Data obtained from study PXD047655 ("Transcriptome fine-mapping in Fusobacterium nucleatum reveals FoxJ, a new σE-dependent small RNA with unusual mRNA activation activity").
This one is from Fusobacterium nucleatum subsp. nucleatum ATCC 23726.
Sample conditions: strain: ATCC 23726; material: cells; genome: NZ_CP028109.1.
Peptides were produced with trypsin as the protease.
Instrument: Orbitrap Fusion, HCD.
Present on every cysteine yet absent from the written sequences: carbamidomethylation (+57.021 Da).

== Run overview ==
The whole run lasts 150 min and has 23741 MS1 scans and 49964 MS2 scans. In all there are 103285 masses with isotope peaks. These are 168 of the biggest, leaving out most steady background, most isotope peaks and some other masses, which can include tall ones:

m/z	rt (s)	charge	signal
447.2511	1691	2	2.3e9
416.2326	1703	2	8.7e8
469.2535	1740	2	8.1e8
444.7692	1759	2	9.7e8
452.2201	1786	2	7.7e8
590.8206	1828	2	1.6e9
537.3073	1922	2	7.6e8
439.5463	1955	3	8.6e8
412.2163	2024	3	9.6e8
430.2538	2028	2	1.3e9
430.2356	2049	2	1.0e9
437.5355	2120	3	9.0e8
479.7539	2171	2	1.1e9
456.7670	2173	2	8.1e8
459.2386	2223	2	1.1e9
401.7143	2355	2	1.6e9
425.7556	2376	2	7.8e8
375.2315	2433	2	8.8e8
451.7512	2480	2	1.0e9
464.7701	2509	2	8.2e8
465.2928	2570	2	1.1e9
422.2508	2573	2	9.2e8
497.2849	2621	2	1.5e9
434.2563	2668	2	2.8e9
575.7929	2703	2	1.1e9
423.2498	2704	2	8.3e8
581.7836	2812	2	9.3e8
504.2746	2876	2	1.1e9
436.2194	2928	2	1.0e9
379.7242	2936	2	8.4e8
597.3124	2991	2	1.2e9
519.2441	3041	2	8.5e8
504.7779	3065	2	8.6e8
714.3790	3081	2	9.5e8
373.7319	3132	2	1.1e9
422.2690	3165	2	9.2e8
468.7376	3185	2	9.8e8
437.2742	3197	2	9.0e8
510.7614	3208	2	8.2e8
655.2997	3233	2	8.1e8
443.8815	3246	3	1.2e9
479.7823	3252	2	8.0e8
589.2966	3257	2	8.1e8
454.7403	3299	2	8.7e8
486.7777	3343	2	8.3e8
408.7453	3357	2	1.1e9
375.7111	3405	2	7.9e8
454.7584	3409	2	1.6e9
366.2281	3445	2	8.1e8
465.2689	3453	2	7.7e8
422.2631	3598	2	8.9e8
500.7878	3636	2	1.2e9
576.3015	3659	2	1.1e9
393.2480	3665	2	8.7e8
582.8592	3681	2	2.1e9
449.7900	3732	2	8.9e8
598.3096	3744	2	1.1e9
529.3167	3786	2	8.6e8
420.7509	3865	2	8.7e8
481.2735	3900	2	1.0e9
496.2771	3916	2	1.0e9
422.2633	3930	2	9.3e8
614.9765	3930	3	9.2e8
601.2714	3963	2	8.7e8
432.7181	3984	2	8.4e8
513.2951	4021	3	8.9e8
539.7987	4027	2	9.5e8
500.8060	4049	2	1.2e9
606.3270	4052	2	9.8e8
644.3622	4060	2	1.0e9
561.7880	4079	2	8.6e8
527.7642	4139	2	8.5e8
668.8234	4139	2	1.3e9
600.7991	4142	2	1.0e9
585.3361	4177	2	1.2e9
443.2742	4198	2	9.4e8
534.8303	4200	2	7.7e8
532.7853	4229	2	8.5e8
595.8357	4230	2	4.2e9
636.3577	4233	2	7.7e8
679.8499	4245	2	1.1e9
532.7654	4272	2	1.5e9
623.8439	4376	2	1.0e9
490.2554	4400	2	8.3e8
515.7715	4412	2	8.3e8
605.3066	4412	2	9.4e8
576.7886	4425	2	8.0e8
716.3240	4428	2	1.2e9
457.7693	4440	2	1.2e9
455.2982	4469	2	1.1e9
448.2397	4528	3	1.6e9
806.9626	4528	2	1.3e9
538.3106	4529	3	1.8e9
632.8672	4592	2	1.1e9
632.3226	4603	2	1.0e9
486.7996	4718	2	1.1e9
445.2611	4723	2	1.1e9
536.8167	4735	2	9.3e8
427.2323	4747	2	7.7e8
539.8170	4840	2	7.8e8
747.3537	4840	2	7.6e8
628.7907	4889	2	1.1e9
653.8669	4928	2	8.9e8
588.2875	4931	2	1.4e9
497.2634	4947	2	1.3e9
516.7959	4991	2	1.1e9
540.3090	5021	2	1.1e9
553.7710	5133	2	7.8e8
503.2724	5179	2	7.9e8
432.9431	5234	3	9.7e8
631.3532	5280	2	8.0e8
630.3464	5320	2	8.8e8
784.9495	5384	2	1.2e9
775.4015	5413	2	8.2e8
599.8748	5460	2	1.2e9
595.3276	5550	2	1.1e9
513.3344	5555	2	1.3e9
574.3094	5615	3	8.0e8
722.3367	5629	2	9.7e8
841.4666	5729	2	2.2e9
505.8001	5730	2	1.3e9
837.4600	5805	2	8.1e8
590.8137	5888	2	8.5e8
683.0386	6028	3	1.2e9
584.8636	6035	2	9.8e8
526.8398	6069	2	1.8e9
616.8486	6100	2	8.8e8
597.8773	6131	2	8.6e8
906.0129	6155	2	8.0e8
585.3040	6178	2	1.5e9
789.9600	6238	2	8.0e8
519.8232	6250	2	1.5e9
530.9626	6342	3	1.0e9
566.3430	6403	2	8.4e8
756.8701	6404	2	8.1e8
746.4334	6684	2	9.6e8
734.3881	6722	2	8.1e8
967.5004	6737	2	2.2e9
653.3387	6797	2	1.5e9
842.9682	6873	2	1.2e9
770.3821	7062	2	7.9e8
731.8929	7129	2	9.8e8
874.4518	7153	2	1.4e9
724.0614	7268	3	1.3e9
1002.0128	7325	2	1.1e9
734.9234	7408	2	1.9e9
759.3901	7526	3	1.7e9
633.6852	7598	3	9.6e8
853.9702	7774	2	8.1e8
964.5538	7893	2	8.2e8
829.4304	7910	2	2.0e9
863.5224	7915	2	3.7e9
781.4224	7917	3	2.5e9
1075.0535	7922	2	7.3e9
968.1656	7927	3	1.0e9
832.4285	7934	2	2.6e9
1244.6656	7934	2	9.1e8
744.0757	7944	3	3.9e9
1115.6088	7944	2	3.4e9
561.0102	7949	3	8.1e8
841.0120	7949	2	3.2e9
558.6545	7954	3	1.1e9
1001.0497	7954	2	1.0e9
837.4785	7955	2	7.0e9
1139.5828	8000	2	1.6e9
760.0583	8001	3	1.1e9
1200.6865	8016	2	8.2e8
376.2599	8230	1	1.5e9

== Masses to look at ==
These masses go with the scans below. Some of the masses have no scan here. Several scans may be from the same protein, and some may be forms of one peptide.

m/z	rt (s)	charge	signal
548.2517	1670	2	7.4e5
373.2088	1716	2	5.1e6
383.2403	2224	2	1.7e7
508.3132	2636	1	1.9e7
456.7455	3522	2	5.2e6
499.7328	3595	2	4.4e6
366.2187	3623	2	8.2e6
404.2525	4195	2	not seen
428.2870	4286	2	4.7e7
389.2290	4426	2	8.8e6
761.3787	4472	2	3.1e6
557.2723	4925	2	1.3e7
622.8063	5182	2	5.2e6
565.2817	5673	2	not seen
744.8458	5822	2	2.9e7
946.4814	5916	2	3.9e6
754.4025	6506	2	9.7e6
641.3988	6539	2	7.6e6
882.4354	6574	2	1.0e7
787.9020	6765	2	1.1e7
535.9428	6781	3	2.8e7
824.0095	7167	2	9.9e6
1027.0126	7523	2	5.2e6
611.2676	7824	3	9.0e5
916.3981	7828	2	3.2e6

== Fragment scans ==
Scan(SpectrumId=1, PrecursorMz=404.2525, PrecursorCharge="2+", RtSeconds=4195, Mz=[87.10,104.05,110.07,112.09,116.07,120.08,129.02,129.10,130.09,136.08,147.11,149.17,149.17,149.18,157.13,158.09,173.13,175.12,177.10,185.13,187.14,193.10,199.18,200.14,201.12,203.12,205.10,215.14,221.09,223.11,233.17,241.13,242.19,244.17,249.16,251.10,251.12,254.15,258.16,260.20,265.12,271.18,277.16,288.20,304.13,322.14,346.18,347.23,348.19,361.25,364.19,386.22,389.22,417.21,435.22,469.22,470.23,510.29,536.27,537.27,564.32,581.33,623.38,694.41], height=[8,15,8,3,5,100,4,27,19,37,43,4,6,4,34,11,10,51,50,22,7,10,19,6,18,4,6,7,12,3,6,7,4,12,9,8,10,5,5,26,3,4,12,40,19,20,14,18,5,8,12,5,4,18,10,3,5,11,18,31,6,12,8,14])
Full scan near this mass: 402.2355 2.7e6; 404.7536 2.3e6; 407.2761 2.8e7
Labelled peaks: y1+ = 147.11, y2+ = 260.20, y3+ = 347.23, y4+ = 510.29, y5+ = 623.38, y6+ = 694.41, b2+ = 185.13, y1-H2O+ = 129.10, y1-NH3+ = 130.09, y2-H2O+ = 242.19, a2+ = 157.13, internal LYS-H2O = 346.18, internal ALY = 348.19, internal LYS = 364.19, internal ALYS = 435.22, immonium Y = 136.08
Sequence: IALYSIK
Match confidence: 0.95
From: Ribonucleoside-diphosphate reductase (HMPREF0397_1717, D5RET2)

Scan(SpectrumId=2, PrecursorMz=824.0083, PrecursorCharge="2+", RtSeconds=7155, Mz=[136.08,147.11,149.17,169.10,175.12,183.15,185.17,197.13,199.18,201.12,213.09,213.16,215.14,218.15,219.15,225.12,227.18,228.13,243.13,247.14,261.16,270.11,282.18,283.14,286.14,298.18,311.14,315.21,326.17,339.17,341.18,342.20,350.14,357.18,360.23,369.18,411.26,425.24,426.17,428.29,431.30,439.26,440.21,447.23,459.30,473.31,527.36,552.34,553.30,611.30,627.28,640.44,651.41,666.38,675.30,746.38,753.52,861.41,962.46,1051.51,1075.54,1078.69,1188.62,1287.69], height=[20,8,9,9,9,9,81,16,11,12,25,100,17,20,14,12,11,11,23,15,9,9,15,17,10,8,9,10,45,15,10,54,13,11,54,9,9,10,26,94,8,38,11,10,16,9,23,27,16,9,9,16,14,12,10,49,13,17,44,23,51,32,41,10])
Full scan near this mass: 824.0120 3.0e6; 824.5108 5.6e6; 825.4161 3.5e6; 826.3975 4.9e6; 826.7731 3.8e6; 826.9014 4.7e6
Labelled peaks: y1+ = 147.11, y2+ = 218.15, y4+ = 428.29, y5+ = 527.36, y6+ = 640.44, y7+ = 753.52, y10+ = 1078.69, b2+ = 213.16, b3+ = 342.20, b6+ = 666.38, y2-NH3+ = 201.12, y4-NH3+ = 411.26, a2+ = 185.17, internal PIA = 282.18, internal PDI = 326.17, internal ELN-H2O = 339.17, internal ELN = 357.18, internal PDII = 439.26, internal LNPD = 440.21, internal PDIII = 552.34, internal PDIIIV = 651.41
Sequence: VIELNPDIIIVPIAK
Match confidence: 0.99
From: Periplasmic binding protein (hmuT, D5RA77)

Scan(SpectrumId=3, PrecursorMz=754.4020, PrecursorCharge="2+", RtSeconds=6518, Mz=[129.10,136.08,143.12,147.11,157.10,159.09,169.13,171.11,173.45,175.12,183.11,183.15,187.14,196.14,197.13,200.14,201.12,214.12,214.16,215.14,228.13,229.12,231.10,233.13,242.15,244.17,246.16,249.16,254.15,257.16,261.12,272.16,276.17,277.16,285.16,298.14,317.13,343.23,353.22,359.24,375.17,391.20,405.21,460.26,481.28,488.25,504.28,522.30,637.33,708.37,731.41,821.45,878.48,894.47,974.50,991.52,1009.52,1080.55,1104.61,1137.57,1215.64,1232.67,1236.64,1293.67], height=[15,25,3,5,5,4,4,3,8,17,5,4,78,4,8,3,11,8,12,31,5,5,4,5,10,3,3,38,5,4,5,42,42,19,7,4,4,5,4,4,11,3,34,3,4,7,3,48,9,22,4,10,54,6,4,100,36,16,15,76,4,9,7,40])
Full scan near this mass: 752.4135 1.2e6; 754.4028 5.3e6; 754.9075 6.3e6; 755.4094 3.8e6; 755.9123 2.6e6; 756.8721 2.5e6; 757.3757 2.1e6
Labelled peaks: y1+ = 175.12, y2+ = 246.16, y3+ = 359.24, y4+ = 522.30, y5+ = 637.33, y6+ = 708.37, y7+ = 821.45, y8+ = 878.48, y9+ = 1009.52, y10+ = 1080.55, y11+ = 1137.57, y12+ = 1236.64, y13+ = 1293.67, b2+ = 215.14, b3+ = 272.16, b2-H2O+ = 197.13, b3-H2O+ = 254.15, b4-H2O+ = 353.22, b6-H2O+ = 481.28, a2+ = 187.14, a3+ = 244.17, internal GV-CO = 129.10, internal IG-CO = 143.12, internal GV = 157.10, internal IG = 171.11, internal GVG = 214.12, internal VGA = 228.13, internal GLA = 242.15, internal GVGA = 285.16, internal GAMG = 317.13, immonium Y = 136.08
Sequence: TIGVGAMGLADYLAR
Match confidence: 0.99
From: Ribonucleoside-diphosphate reductase (HMPREF0397_1717, D5RET2)
Another precursor seems to contribute: YIQIPYNILDTR, 2+, precursor 754.91. Ions: y2+ = 276.17, b2+ = 277.16, y3+ = 391.20, b3+ = 405.21, y4+ = 504.28, y6+ = 731.41, y7+ = 894.47, y8+ = 991.52, y9+ = 1104.61, y10+ = 1232.67

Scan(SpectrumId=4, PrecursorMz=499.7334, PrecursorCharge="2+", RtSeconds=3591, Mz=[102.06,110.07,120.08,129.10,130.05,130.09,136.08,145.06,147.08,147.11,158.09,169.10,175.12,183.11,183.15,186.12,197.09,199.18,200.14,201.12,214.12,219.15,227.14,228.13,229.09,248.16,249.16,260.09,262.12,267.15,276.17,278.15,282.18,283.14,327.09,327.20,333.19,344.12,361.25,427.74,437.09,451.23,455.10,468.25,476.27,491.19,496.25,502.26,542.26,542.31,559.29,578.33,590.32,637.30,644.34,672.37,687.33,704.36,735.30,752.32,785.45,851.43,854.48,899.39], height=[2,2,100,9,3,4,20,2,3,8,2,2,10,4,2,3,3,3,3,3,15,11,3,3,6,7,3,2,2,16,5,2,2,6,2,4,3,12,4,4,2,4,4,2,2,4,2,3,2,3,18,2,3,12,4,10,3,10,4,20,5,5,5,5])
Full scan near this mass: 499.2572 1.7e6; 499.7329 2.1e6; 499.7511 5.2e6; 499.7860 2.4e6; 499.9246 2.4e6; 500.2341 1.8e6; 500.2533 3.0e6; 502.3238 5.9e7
Labelled peaks: y1+ = 175.12, y3+ = 451.23, y5+ = 637.30, y6+ = 752.32, y7+ = 899.39, y1-NH3+ = 158.09, y6-NH3+ = 735.30, a2+ = 219.15, immonium E = 102.06, immonium F = 120.08
Sequence: VFDGEFER
Match confidence: 0.99
From: Methionine--tRNA ligase (metG, Q8RE57)

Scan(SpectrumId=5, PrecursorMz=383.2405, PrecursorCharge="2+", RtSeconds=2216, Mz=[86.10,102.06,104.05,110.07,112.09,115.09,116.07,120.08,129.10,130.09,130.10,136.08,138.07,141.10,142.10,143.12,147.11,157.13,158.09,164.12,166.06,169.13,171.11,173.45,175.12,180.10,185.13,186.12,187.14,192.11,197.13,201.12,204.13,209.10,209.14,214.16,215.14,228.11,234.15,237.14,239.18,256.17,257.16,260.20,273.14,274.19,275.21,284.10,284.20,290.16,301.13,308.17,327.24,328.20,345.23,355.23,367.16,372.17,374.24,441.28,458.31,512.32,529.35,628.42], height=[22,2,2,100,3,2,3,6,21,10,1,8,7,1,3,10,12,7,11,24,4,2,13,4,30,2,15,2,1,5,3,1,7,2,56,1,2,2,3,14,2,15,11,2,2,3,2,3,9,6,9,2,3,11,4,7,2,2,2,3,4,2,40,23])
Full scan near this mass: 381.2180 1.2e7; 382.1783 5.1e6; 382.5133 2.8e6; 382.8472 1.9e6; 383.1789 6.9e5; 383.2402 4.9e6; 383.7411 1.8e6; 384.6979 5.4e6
Labelled peaks: y1+ = 175.12, y2+ = 274.19, y3+ = 345.23, y4+ = 458.31, y5+ = 529.35, y6+ = 628.42, b2+ = 237.14, b3+ = 308.17, y1-NH3+ = 158.09, y2-NH3+ = 257.16, y3-NH3+ = 328.20, y4-NH3+ = 441.28, y5-NH3+ = 512.32, b3-H2O+ = 290.16, a2+ = 209.14, internal VA-CO = 143.12, internal AL-CO = 157.13, internal VA = 171.11, internal AL = 185.13, internal ALA = 256.17, internal VAL = 284.20, internal VALA = 355.23, immonium L/I = 86.10, immonium H = 110.07, immonium R-NH3 = 112.09
Sequence: HVALAVR
Match confidence: 0.99
From: Ribonucleoside-diphosphate reductase (HMPREF0397_1717, D5RET2)

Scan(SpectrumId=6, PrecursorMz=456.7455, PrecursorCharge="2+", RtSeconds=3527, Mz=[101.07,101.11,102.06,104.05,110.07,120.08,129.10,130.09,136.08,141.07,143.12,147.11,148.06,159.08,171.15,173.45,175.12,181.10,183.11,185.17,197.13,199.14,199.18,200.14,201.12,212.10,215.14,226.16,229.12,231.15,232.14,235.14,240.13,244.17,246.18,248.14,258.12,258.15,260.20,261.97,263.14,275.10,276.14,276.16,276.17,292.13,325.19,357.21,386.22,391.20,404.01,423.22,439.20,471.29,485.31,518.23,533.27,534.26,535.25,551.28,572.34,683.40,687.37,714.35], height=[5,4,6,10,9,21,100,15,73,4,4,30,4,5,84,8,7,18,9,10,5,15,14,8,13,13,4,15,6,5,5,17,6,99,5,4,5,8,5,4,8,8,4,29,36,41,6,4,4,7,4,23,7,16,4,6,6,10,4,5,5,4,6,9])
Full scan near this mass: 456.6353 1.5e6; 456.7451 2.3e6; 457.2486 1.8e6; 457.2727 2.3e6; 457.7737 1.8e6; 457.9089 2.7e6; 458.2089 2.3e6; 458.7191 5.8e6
Labelled peaks: y1+ = 148.06, y2+ = 276.16, y3+ = 423.22, y4+ = 551.28, y5+ = 714.35, b2+ = 199.14, y2-H2O+ = 258.15, y4-H2O+ = 533.27, y4-NH3+ = 534.26, a2+ = 171.15, internal VYQ = 391.20, internal YQF = 439.20, immonium Q = 101.07, immonium K = 101.11, immonium E = 102.06, immonium F = 120.08, immonium Y = 136.08
Sequence: VVYQFKE
Match confidence: 0.98
From: Periplasmic binding protein (hmuT, D5RA77)

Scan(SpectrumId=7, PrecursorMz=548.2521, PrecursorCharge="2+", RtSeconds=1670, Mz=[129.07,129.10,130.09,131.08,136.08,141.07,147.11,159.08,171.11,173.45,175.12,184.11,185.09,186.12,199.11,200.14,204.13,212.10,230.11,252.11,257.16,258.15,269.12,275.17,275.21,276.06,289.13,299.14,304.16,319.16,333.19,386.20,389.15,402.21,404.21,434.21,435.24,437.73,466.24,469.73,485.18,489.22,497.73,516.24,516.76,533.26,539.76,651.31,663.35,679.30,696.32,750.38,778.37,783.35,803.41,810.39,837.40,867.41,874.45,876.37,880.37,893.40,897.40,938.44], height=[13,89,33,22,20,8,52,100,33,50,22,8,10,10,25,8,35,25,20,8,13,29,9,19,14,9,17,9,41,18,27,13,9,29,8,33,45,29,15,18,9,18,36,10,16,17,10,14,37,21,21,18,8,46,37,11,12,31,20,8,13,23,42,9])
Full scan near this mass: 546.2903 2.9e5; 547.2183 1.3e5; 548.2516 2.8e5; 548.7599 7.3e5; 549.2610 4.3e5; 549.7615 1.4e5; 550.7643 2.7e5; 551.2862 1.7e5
Labelled peaks: y1+ = 147.11, y2+ = 275.17, y3+ = 404.21, y4+ = 533.26, y5+ = 696.32, y6+ = 783.35, y7+ = 897.40, y8++ = 497.73, b2+ = 199.11, y1-H2O+ = 129.10, y1-NH3+ = 130.09, y2-H2O+ = 257.16, y2-NH3+ = 258.15, y3-H2O+ = 386.20, y7-NH3+ = 880.37, y8-NH3++ = 489.22, a2+ = 171.11, internal PNS = 299.14, immonium Y = 136.08
Sequence: TPNSYEEQK
Match confidence: 0.99
From: Periplasmic binding protein (hmuT, D5RA77)

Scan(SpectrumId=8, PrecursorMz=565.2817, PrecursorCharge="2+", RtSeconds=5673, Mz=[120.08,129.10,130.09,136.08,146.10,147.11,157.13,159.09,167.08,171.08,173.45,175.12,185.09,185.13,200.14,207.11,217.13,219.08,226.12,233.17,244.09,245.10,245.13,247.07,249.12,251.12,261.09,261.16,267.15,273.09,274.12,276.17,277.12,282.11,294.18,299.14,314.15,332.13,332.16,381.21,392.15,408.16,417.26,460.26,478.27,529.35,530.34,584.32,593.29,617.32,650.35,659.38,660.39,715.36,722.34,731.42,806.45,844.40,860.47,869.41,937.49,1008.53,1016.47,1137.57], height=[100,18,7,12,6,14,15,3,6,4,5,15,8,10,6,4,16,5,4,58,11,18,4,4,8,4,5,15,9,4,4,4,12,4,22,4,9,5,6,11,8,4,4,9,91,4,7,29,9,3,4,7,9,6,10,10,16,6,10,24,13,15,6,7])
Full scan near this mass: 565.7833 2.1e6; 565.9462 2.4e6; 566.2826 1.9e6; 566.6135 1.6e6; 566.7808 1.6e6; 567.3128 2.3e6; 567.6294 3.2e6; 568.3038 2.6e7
Labelled peaks: y1+ = 147.11, y2+ = 294.18, y3+ = 381.21, y4+ = 478.27, y5+ = 593.29, y6+ = 722.34, y7+ = 869.41, y8+ = 1016.47, b2+ = 261.16, y1-H2O+ = 129.10, y1-NH3+ = 130.09, y2-H2O+ = 276.17, y4-H2O+ = 460.26, a2+ = 233.17, internal PS-H2O = 167.08, internal PS = 185.09, internal FE-CO = 249.12, internal FE = 277.12, internal PSF-H2O = 314.15, internal PSF = 332.16, internal FED = 392.15, immonium F = 120.08
Sequence: LFFEDPSFK
Match confidence: 0.99
From: Periplasmic binding protein (hmuT, D5RA77)
Another precursor seems to contribute: RIAAGDMEAMFELNK, 3+, precursor 565.95. Ions: b6+ = 584.32, y5+ = 650.35, b7+ = 715.36, b8+ = 844.40

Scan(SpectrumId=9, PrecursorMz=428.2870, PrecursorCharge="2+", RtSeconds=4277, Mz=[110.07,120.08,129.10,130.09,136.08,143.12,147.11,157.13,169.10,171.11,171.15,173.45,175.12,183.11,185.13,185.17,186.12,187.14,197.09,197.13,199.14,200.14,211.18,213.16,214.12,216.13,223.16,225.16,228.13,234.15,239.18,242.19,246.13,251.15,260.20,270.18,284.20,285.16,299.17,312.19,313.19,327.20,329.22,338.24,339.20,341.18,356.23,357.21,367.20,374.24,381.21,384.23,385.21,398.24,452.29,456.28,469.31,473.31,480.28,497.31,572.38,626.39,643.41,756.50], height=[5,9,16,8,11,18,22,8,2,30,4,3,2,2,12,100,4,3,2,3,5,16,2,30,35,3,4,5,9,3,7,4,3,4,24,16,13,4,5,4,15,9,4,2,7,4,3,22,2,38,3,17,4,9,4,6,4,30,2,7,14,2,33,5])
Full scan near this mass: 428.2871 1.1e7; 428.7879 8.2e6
Labelled peaks: y1+ = 147.11, y2+ = 260.20, y3+ = 374.24, y4+ = 473.31, y5+ = 572.38, y6+ = 643.41, y7+ = 756.50, b2+ = 213.16, b3+ = 284.20, y1-H2O+ = 129.10, y1-NH3+ = 130.09, y2-H2O+ = 242.19, y3-H2O+ = 356.23, y3-NH3+ = 357.21, y4-NH3+ = 456.28, y6-NH3+ = 626.39, a2+ = 185.17, internal AV-CO = 143.12, internal LA-CO = 157.13, internal AV = 171.11, internal VV-CO = 171.15, internal LA = 185.13, internal VN-CO = 186.12, internal VV = 199.14, internal NL-CO = 200.14, internal VN = 214.12, internal NL = 228.13, internal AVV = 270.18, internal VVN = 313.19, internal VNL = 327.20, internal AVVN = 384.23
Sequence: VLAVVNLK
Match confidence: 0.99
From: Methionine--tRNA ligase (metG, Q8RE57)

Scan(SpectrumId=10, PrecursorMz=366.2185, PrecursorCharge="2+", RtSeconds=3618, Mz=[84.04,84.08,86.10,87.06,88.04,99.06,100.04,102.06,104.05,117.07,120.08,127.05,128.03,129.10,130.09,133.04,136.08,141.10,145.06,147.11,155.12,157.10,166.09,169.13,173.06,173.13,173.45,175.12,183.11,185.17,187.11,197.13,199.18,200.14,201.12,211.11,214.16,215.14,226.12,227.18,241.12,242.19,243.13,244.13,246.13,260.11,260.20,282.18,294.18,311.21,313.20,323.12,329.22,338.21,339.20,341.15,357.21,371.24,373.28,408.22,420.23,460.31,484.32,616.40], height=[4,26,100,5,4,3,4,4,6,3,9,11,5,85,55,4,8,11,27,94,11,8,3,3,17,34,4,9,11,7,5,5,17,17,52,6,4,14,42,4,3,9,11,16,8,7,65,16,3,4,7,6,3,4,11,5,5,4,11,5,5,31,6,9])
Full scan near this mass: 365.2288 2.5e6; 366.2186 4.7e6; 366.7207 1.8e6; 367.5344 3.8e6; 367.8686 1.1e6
Labelled peaks: y1+ = 147.11, y2+ = 260.20, y3+ = 373.28, y4+ = 460.31, y6+ = 616.40, b2+ = 173.06, y1-H2O+ = 129.10, y1-NH3+ = 130.09, y2-H2O+ = 242.19, b4-H2O+ = 341.15, a1+ = 88.04, a2+ = 145.06, a3+ = 244.13, precursor-H2O++ = 357.21, internal GV = 157.10, internal SL-CO = 173.13, internal SL-H2O = 183.11, internal VS = 187.11, internal LI-CO = 199.18, internal SL = 201.12, internal LI = 227.18, immonium K-NH3 = 84.08, immonium L/I = 86.10
Sequence: N(+0.98)GVSLIK
Match confidence: 0.99
From: Methionine--tRNA ligase (metG, Q8RE57)

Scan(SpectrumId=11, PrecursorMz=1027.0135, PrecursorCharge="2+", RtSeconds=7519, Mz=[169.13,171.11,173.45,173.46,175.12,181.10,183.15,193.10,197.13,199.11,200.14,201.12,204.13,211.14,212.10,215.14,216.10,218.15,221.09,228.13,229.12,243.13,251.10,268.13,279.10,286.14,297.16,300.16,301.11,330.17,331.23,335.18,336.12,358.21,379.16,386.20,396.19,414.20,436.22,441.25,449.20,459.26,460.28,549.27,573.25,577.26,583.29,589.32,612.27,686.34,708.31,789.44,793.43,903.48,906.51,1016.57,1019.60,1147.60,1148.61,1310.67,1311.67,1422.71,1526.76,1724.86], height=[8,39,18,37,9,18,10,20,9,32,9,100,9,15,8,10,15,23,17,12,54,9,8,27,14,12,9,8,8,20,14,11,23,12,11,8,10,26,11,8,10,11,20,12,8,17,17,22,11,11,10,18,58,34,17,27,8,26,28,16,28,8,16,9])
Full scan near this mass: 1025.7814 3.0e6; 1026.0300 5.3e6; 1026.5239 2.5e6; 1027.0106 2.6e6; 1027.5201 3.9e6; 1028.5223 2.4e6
Labelled peaks: y2+ = 218.15, y3+ = 331.23, y4+ = 460.28, y5+ = 589.32, y7+ = 789.44, y8+ = 903.48, y9+ = 1016.57, y10+ = 1147.60, y11+ = 1310.67, b2+ = 229.12, b3+ = 330.17, y2-H2O+ = 200.14, a2+ = 201.12, internal PTS-H2O = 268.13, internal PTS = 286.14, internal TPT = 300.16, internal SQY = 379.16, internal PTSQ = 414.20, internal PTSQY = 577.26, internal PTSQYM = 708.31, y10+ 13C = 1148.61
Sequence: DITPTSQYMINSIEELAK
Match confidence: 0.99
From: Periplasmic binding protein (hmuT, D5RA77)

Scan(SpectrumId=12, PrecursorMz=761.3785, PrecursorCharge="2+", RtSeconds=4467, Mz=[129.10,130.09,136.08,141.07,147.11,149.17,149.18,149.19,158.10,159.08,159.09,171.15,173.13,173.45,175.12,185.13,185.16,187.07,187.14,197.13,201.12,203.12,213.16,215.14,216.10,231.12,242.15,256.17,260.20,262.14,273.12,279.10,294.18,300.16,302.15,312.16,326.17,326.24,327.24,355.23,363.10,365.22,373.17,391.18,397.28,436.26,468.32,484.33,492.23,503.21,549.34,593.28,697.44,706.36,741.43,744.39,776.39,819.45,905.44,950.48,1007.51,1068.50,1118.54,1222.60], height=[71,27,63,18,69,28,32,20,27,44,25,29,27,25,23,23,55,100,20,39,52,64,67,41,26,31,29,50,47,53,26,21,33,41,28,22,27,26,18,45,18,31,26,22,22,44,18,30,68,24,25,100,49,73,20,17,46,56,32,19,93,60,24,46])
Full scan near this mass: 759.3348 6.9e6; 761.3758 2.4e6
Labelled peaks: y1+ = 147.11, y2+ = 262.14, y3+ = 391.18, y4+ = 492.23, y5+ = 593.28, y6+ = 706.36, y7+ = 819.45, y8+ = 950.48, y9+ = 1007.51, y11+ = 1222.60, b2+ = 187.07, b3+ = 300.16, y1-H2O+ = 129.10, y1-NH3+ = 130.09, y3-H2O+ = 373.17, y10-NH3+ = 1118.54, a2+ = 159.08, internal SQG = 273.12, internal GML = 302.15
Sequence: GEISQGMLLTTEDK
Match confidence: 0.99
From: Methionine--tRNA ligase (metG, Q8RE57)

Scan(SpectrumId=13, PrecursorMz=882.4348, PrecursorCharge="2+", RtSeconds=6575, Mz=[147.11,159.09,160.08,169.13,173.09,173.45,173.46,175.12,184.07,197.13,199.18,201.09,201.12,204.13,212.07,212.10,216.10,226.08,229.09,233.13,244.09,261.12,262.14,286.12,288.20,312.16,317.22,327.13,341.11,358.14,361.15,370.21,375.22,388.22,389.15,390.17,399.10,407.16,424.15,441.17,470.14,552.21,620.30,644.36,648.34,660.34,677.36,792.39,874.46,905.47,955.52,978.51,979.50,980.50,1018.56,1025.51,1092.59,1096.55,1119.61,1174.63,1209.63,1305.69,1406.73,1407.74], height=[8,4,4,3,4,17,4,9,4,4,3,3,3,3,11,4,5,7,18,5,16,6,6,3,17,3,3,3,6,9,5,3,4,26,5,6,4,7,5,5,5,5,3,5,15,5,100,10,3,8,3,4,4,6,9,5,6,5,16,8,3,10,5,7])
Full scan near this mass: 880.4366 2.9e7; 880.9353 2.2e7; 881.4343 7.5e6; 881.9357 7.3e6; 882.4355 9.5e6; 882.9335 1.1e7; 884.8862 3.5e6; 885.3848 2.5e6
Labelled peaks: y1+ = 175.12, y2+ = 288.20, y5+ = 677.36, y6+ = 792.39, y7+ = 905.47, y8+ = 1018.56, y9+ = 1119.61, y10+ = 1305.69, y11+ = 1406.73, b2+ = 229.09, b3+ = 358.14, y5-NH3+ = 660.34, b2-NH3+ = 212.07, b3-NH3+ = 341.11, b4-H2O+ = 441.17, internal NE-CO = 216.10, internal NE-H2O = 226.08, internal PY-CO = 233.13, internal NE = 244.09, internal PY = 261.12, internal PYE = 390.17, immonium W = 159.09, y11+ 13C = 1407.74
Sequence: NNETWTLLDPYEIR
Match confidence: 0.99
From: Ribonucleoside-diphosphate reductase (HMPREF0397_1717, D5RET2)

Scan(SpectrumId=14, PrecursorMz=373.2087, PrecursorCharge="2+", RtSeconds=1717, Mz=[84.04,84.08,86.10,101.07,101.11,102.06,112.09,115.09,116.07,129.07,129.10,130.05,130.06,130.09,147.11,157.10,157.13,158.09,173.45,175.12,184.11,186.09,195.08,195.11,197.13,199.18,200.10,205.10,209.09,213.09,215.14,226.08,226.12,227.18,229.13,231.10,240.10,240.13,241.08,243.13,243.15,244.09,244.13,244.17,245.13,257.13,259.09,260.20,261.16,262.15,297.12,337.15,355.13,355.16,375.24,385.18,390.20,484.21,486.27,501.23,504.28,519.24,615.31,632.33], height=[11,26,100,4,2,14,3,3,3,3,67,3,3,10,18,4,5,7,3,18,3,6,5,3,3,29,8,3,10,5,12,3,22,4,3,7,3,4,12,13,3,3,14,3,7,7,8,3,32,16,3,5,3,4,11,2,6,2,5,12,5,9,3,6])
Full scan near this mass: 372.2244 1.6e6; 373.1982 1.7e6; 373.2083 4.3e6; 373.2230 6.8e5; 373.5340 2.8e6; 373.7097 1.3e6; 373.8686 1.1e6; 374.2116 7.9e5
Labelled peaks: y1+ = 147.11, y4+ = 390.20, y5+ = 519.24, y6+ = 632.33, b2+ = 227.18, y1-H2O+ = 129.10, y1-NH3+ = 130.09, y2-H2O+ = 244.13, y5-H2O+ = 501.23, a2+ = 199.18, internal GAD = 244.09, immonium E-H2O = 84.04, immonium K-NH3 = 84.08, immonium L/I = 86.10, immonium K = 101.11, immonium E = 102.06
Sequence: LLEGADK
Match confidence: 0.90
From: YibE/F family protein (EII28_10585, A0A3P1VL29)

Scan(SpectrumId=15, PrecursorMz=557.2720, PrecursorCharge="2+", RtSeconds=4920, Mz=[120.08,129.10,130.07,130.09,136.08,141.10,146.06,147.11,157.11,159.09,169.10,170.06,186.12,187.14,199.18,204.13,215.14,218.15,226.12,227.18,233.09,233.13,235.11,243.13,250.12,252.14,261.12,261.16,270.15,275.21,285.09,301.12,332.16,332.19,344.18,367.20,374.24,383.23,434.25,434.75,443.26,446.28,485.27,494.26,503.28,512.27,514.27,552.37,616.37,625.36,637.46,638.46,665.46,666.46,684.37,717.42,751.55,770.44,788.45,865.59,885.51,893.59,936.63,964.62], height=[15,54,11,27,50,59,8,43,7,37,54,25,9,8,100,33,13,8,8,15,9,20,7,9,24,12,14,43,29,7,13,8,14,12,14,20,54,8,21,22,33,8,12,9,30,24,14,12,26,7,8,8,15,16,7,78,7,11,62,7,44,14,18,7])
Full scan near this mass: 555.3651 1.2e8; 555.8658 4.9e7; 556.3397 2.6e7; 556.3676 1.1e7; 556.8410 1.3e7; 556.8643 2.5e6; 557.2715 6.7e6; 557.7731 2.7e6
Labelled peaks: y1+ = 147.11, y2+ = 204.13, y3+ = 367.20, y4+ = 514.27, y6+ = 684.37, y1-H2O+ = 129.10, y1-NH3+ = 130.09, y2-H2O+ = 186.12, immonium F = 120.08, immonium Y = 136.08, immonium W = 159.09
Sequence: WDQGIFYGK
Match confidence: 0.99
From: Ribonucleoside-diphosphate reductase (HMPREF0397_1717, D5RET2)
Another precursor seems to contribute: LIPATLELGGK, 2+, precursor 556.34. Ions: b2+ = 227.18, y3+ = 261.16, y4+ = 374.24, y5+ = 503.28, y6+ = 616.37, y7+ = 717.42, y8+ = 788.45, y9+ = 885.51

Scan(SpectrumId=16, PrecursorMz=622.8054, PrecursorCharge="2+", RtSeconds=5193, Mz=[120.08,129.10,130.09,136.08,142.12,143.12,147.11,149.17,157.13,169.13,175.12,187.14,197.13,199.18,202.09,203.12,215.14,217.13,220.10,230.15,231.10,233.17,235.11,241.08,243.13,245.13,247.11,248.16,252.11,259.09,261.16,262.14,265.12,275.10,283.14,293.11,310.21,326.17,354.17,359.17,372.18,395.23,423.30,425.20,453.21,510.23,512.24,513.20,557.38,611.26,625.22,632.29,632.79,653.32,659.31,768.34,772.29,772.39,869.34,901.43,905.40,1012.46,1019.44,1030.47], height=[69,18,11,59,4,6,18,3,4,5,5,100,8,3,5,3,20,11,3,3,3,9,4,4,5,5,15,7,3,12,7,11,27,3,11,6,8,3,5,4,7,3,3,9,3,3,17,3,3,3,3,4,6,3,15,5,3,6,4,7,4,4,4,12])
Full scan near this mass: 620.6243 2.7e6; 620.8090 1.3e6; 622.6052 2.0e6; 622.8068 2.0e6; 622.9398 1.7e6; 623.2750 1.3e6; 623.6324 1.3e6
Labelled peaks: y1+ = 147.11, y2+ = 262.14, y3+ = 425.20, y4+ = 512.24, y5+ = 659.31, y6+ = 772.39, y7+ = 901.43, y8+ = 1030.47, b2+ = 215.14, y1-H2O+ = 129.10, y1-NH3+ = 130.09, y8-H2O+ = 1012.46, b2-H2O+ = 197.13, b3-H2O+ = 326.17, a2+ = 187.14, internal EE-CO = 231.10, internal IF-CO = 233.17, internal FS = 235.11, internal EE-H2O = 241.08, internal IE = 243.13, internal EE = 259.09, internal IF = 261.16, internal IEE-H2O = 354.17, internal IEE = 372.18, internal FSYD = 513.20, immonium F = 120.08, immonium Y = 136.08
Sequence: TIEEIFSYDK
Match confidence: 0.99
From: tRNA pseudouridine synthase B (truB, Q8R5X8)
Another precursor seems to contribute: EYFYPFNHDEEFTK, 3+, precursor 622.60. Ions: y2+ = 248.16, b2+ = 293.11, y3+ = 395.23, y5+ = 653.32, y6+ = 768.34, y7+ = 905.40, y8+ = 1019.44

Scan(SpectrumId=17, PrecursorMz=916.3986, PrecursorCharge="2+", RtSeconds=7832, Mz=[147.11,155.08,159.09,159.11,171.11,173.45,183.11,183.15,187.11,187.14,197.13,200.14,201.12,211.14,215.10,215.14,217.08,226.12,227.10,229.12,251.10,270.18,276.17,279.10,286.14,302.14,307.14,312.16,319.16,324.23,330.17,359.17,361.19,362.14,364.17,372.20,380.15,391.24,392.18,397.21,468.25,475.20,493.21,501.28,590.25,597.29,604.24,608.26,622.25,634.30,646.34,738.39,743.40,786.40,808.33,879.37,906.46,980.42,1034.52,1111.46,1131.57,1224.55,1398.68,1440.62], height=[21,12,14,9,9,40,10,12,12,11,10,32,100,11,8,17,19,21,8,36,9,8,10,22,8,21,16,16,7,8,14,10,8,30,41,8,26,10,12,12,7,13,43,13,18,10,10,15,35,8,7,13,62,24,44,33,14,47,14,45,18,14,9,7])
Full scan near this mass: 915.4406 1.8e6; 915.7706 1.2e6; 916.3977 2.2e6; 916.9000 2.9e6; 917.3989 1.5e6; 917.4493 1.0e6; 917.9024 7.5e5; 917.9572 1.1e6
Labelled peaks: y1+ = 147.11, y2+ = 307.14, y3+ = 364.17, y4+ = 493.21, y5+ = 622.25, y6+ = 808.33, y7+ = 879.37, y8+ = 980.42, y9+ = 1111.46, y10+ = 1224.55, y12+ = 1440.62, b2+ = 229.12, b3+ = 392.18, b5+ = 608.26, y4-H2O+ = 475.20, y5-H2O+ = 604.24, b5-H2O+ = 590.25, a2+ = 201.12, internal TL-CO = 187.14, internal TL-H2O = 197.13, internal TL = 215.14, internal DT = 217.08, internal YD-CO = 251.10, internal YD = 279.10, internal DTL-H2O = 312.16, internal DTL = 330.17, internal TAW = 359.17, internal YDT-H2O = 362.14, internal YDT = 380.15, immonium W = 159.09
Sequence: DIYDTLMTAWEEGCK
Match confidence: 0.99
From: Ribonucleoside-diphosphate reductase (HMPREF0397_1717, D5RET2)

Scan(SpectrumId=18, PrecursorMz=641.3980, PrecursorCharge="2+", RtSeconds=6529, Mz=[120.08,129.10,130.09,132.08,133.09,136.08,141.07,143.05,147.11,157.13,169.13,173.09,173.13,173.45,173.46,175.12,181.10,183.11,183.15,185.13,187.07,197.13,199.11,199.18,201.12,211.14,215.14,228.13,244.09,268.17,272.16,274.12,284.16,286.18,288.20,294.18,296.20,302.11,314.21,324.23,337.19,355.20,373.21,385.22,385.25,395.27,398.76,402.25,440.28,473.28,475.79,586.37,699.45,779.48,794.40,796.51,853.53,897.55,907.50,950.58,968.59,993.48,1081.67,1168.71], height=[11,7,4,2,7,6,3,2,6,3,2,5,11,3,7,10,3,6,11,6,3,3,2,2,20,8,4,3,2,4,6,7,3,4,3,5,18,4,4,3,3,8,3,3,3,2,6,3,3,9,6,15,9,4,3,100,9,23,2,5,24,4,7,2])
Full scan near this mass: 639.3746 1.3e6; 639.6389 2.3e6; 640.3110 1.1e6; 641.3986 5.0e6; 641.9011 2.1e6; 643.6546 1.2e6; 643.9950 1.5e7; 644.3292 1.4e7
Labelled peaks: y1+ = 175.12, y2+ = 288.20, y3+ = 402.25, y4+ = 473.28, y5+ = 586.37, y6+ = 699.45, y7+ = 796.51, y7++ = 398.76, y8+ = 897.55, y9+ = 968.59, y10+ = 1081.67, y11+ = 1168.71, b2+ = 201.12, b3+ = 314.21, b4+ = 385.25, y3-NH3+ = 385.22, y7-NH3+ = 779.48, y8-H2O++ = 440.28, y9-H2O+ = 950.58, y9-H2O++ = 475.79, b2-H2O+ = 183.11, b3-H2O+ = 296.20, a2+ = 173.13, internal LA-CO = 157.13, internal AT = 173.09, internal TP-H2O = 181.10, internal PI-CO = 183.15, internal LA = 185.13, internal TP = 199.11, internal PI = 211.14, internal NL = 228.13, internal LAT-H2O = 268.17, internal SLA = 272.16, internal LAT = 286.18, internal PIL = 324.23, internal SLAT = 373.21, internal PILA = 395.27
Sequence: LSLATPILANLR
Match confidence: 0.99
From: Ribonucleoside-diphosphate reductase (HMPREF0397_1717, D5RET2)

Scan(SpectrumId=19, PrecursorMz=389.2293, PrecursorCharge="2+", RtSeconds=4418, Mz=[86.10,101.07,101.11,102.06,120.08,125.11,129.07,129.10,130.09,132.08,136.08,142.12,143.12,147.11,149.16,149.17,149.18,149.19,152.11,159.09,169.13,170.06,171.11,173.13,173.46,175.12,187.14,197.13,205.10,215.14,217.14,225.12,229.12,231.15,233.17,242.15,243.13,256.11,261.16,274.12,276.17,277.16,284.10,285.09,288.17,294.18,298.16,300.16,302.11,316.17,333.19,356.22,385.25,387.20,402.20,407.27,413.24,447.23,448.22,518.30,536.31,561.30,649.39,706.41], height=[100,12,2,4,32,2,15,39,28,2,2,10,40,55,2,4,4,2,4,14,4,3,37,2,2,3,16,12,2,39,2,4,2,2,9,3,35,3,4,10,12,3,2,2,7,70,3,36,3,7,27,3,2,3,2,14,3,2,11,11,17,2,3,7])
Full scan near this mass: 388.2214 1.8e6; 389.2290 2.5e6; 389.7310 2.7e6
Labelled peaks: y1+ = 147.11, y2+ = 294.18, y3+ = 407.27, y4+ = 536.31, y5+ = 649.39, y6+ = 706.41, b2+ = 129.07, b3+ = 242.15, y1-H2O+ = 129.10, y1-NH3+ = 130.09, y2-H2O+ = 276.17, y2-NH3+ = 277.16, y4-H2O+ = 518.30, a2+ = 101.07, internal GI-CO = 143.12, internal GI = 171.11, internal IE-CO = 215.14, internal IE-H2O = 225.12, internal IF-CO = 233.17, internal IE = 243.13, internal IF = 261.16, internal GIE = 300.16, internal IEI = 356.22, internal GIEI = 413.24, immonium L/I = 86.10, immonium K = 101.11, immonium E = 102.06, immonium F = 120.08
Sequence: AGIEIFK
Match confidence: 0.99
From: O-antigen polymerase (waaL, D5RBG7)

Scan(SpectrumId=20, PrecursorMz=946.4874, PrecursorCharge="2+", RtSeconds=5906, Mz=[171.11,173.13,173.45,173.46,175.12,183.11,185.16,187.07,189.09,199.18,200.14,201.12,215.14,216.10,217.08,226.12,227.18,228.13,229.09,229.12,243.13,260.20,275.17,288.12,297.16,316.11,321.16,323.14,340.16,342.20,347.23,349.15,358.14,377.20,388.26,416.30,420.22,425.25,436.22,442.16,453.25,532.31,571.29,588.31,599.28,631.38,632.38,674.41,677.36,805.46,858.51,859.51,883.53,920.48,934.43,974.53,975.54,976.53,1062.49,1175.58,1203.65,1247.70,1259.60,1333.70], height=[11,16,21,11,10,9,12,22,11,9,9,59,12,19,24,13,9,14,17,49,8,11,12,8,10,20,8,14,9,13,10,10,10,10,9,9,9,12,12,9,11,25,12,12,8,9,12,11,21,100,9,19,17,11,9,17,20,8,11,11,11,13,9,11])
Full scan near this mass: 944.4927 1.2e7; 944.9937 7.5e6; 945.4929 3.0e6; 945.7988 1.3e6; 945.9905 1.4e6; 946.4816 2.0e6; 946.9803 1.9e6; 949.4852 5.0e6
Against scan 13, the neutral mass is about 128.11 Da heavier. The peaks in common include scan 13's b2+ and b3+. Moved by the same mass: that scan's y2+ to 416.30 (y3+ here), y5+ to 805.46 (y6+ here), y6+ to 920.48 (y7+ here), y9+ to 1247.70 (y10+ here).
Labelled peaks: y3+ = 416.30, y6+ = 805.46, y7+ = 920.48, y10+ = 1247.70, b2+ = 229.09, b3+ = 358.14, b4-NH3+ = 442.16
Sequence: NNETWTLLDPYEIRK
Match confidence: 0.75
Lower-ranked matches: anything else [0.25]
From: Ribonucleoside-diphosphate reductase (HMPREF0397_1717, D5RET2), if the peptide is right

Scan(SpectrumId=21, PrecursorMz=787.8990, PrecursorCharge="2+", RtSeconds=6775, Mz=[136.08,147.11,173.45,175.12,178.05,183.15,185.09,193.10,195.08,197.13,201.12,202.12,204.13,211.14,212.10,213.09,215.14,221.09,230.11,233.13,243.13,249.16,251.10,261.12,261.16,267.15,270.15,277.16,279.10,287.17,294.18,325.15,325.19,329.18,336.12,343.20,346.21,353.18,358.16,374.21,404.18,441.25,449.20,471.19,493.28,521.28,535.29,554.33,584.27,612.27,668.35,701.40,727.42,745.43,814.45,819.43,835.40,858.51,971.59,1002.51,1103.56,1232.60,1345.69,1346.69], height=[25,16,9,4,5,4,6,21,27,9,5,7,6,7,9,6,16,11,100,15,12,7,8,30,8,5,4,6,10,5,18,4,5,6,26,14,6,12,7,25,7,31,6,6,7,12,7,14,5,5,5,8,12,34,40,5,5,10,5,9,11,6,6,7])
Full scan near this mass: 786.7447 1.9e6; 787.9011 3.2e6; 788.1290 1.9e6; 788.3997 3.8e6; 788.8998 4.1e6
Labelled peaks: y1+ = 147.11, y2+ = 294.18, y3+ = 441.25, y4+ = 554.33, y6+ = 814.45, y8+ = 1002.51, y9+ = 1103.56, y10+ = 1232.60, y11+ = 1345.69, b2+ = 230.11, b3+ = 343.20, y2-NH3+ = 277.16, b2-H2O+ = 212.10, b2-NH3+ = 213.09, b3-H2O+ = 325.19, a2+ = 202.12, internal LE-CO = 215.14, internal PY-CO = 233.13, internal LE = 243.13, internal PY = 261.12, internal IF = 261.16, internal PYI = 374.21, internal PYIF = 521.28, internal PYIFF = 668.35, immonium Y = 136.08, y11+ 13C = 1346.69
Sequence: TQLETGMPYIFFK
Match confidence: 0.99
From: Ribonucleoside-diphosphate reductase (HMPREF0397_1717, D5RET2)

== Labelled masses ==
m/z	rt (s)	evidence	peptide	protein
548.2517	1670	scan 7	TPNSYEEQK	hmuT
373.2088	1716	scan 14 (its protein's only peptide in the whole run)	LLEGADK	YibE/F family protein (A0A3P1VL29) (rests on one peptide)
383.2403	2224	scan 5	HVALAVR	Ribonucleoside-diphosphate reductase (D5RET2)
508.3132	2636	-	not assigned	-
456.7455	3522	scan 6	VVYQFKE	hmuT
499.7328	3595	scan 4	VFDGEFER	metG
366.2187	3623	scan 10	N(+0.98)GVSLIK	metG
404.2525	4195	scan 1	IALYSIK	Ribonucleoside-diphosphate reductase (D5RET2)
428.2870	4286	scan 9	VLAVVNLK	metG
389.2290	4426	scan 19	AGIEIFK	waaL
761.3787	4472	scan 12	GEISQGMLLTTEDK	metG
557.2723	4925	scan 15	WDQGIFYGK	Ribonucleoside-diphosphate reductase (D5RET2)
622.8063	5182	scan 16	TIEEIFSYDK	truB
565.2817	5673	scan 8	LFFEDPSFK	hmuT
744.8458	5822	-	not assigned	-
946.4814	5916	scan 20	NNETWTLLDPYEIRK (uncertain)	Ribonucleoside-diphosphate reductase (D5RET2), if the peptide is right
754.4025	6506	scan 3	TIGVGAMGLADYLAR	Ribonucleoside-diphosphate reductase (D5RET2)
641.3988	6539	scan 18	LSLATPILANLR	Ribonucleoside-diphosphate reductase (D5RET2)
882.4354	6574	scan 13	NNETWTLLDPYEIR	Ribonucleoside-diphosphate reductase (D5RET2)
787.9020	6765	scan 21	TQLETGMPYIFFK	Ribonucleoside-diphosphate reductase (D5RET2)
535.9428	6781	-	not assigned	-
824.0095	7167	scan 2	VIELNPDIIIVPIAK	hmuT
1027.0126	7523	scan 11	DITPTSQYMINSIEELAK	hmuT
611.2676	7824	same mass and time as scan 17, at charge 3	DIYDTLMTAWEEGCK	Ribonucleoside-diphosphate reductase (D5RET2)
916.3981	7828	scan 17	DIYDTLMTAWEEGCK	Ribonucleoside-diphosphate reductase (D5RET2)

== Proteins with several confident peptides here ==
- Scans 1, 3, 5, 13, 15, 17, 18 and 21: 8 peptides of Ribonucleoside-diphosphate reductase (HMPREF0397_1717, D5RET2). These scans cover residues 205-216, 349-362, 408-420, 493-499, 524-538, 557-563, 583-591 and 715-729 of its 755 residues. Scan 20 may belong here too.
- Scans 2, 6, 7, 8 and 11: 5 peptides of Periplasmic binding protein (hmuT, D5RA77). These scans cover residues 122-130, 220-234, 245-253 and 270-294 of its 294 residues.
- Scans 4, 9, 10 and 12: 4 peptides of Methionine--tRNA ligase (metG, Q8RE57). These scans cover residues 563-570, 591-598 and 604-624 of its 636 residues.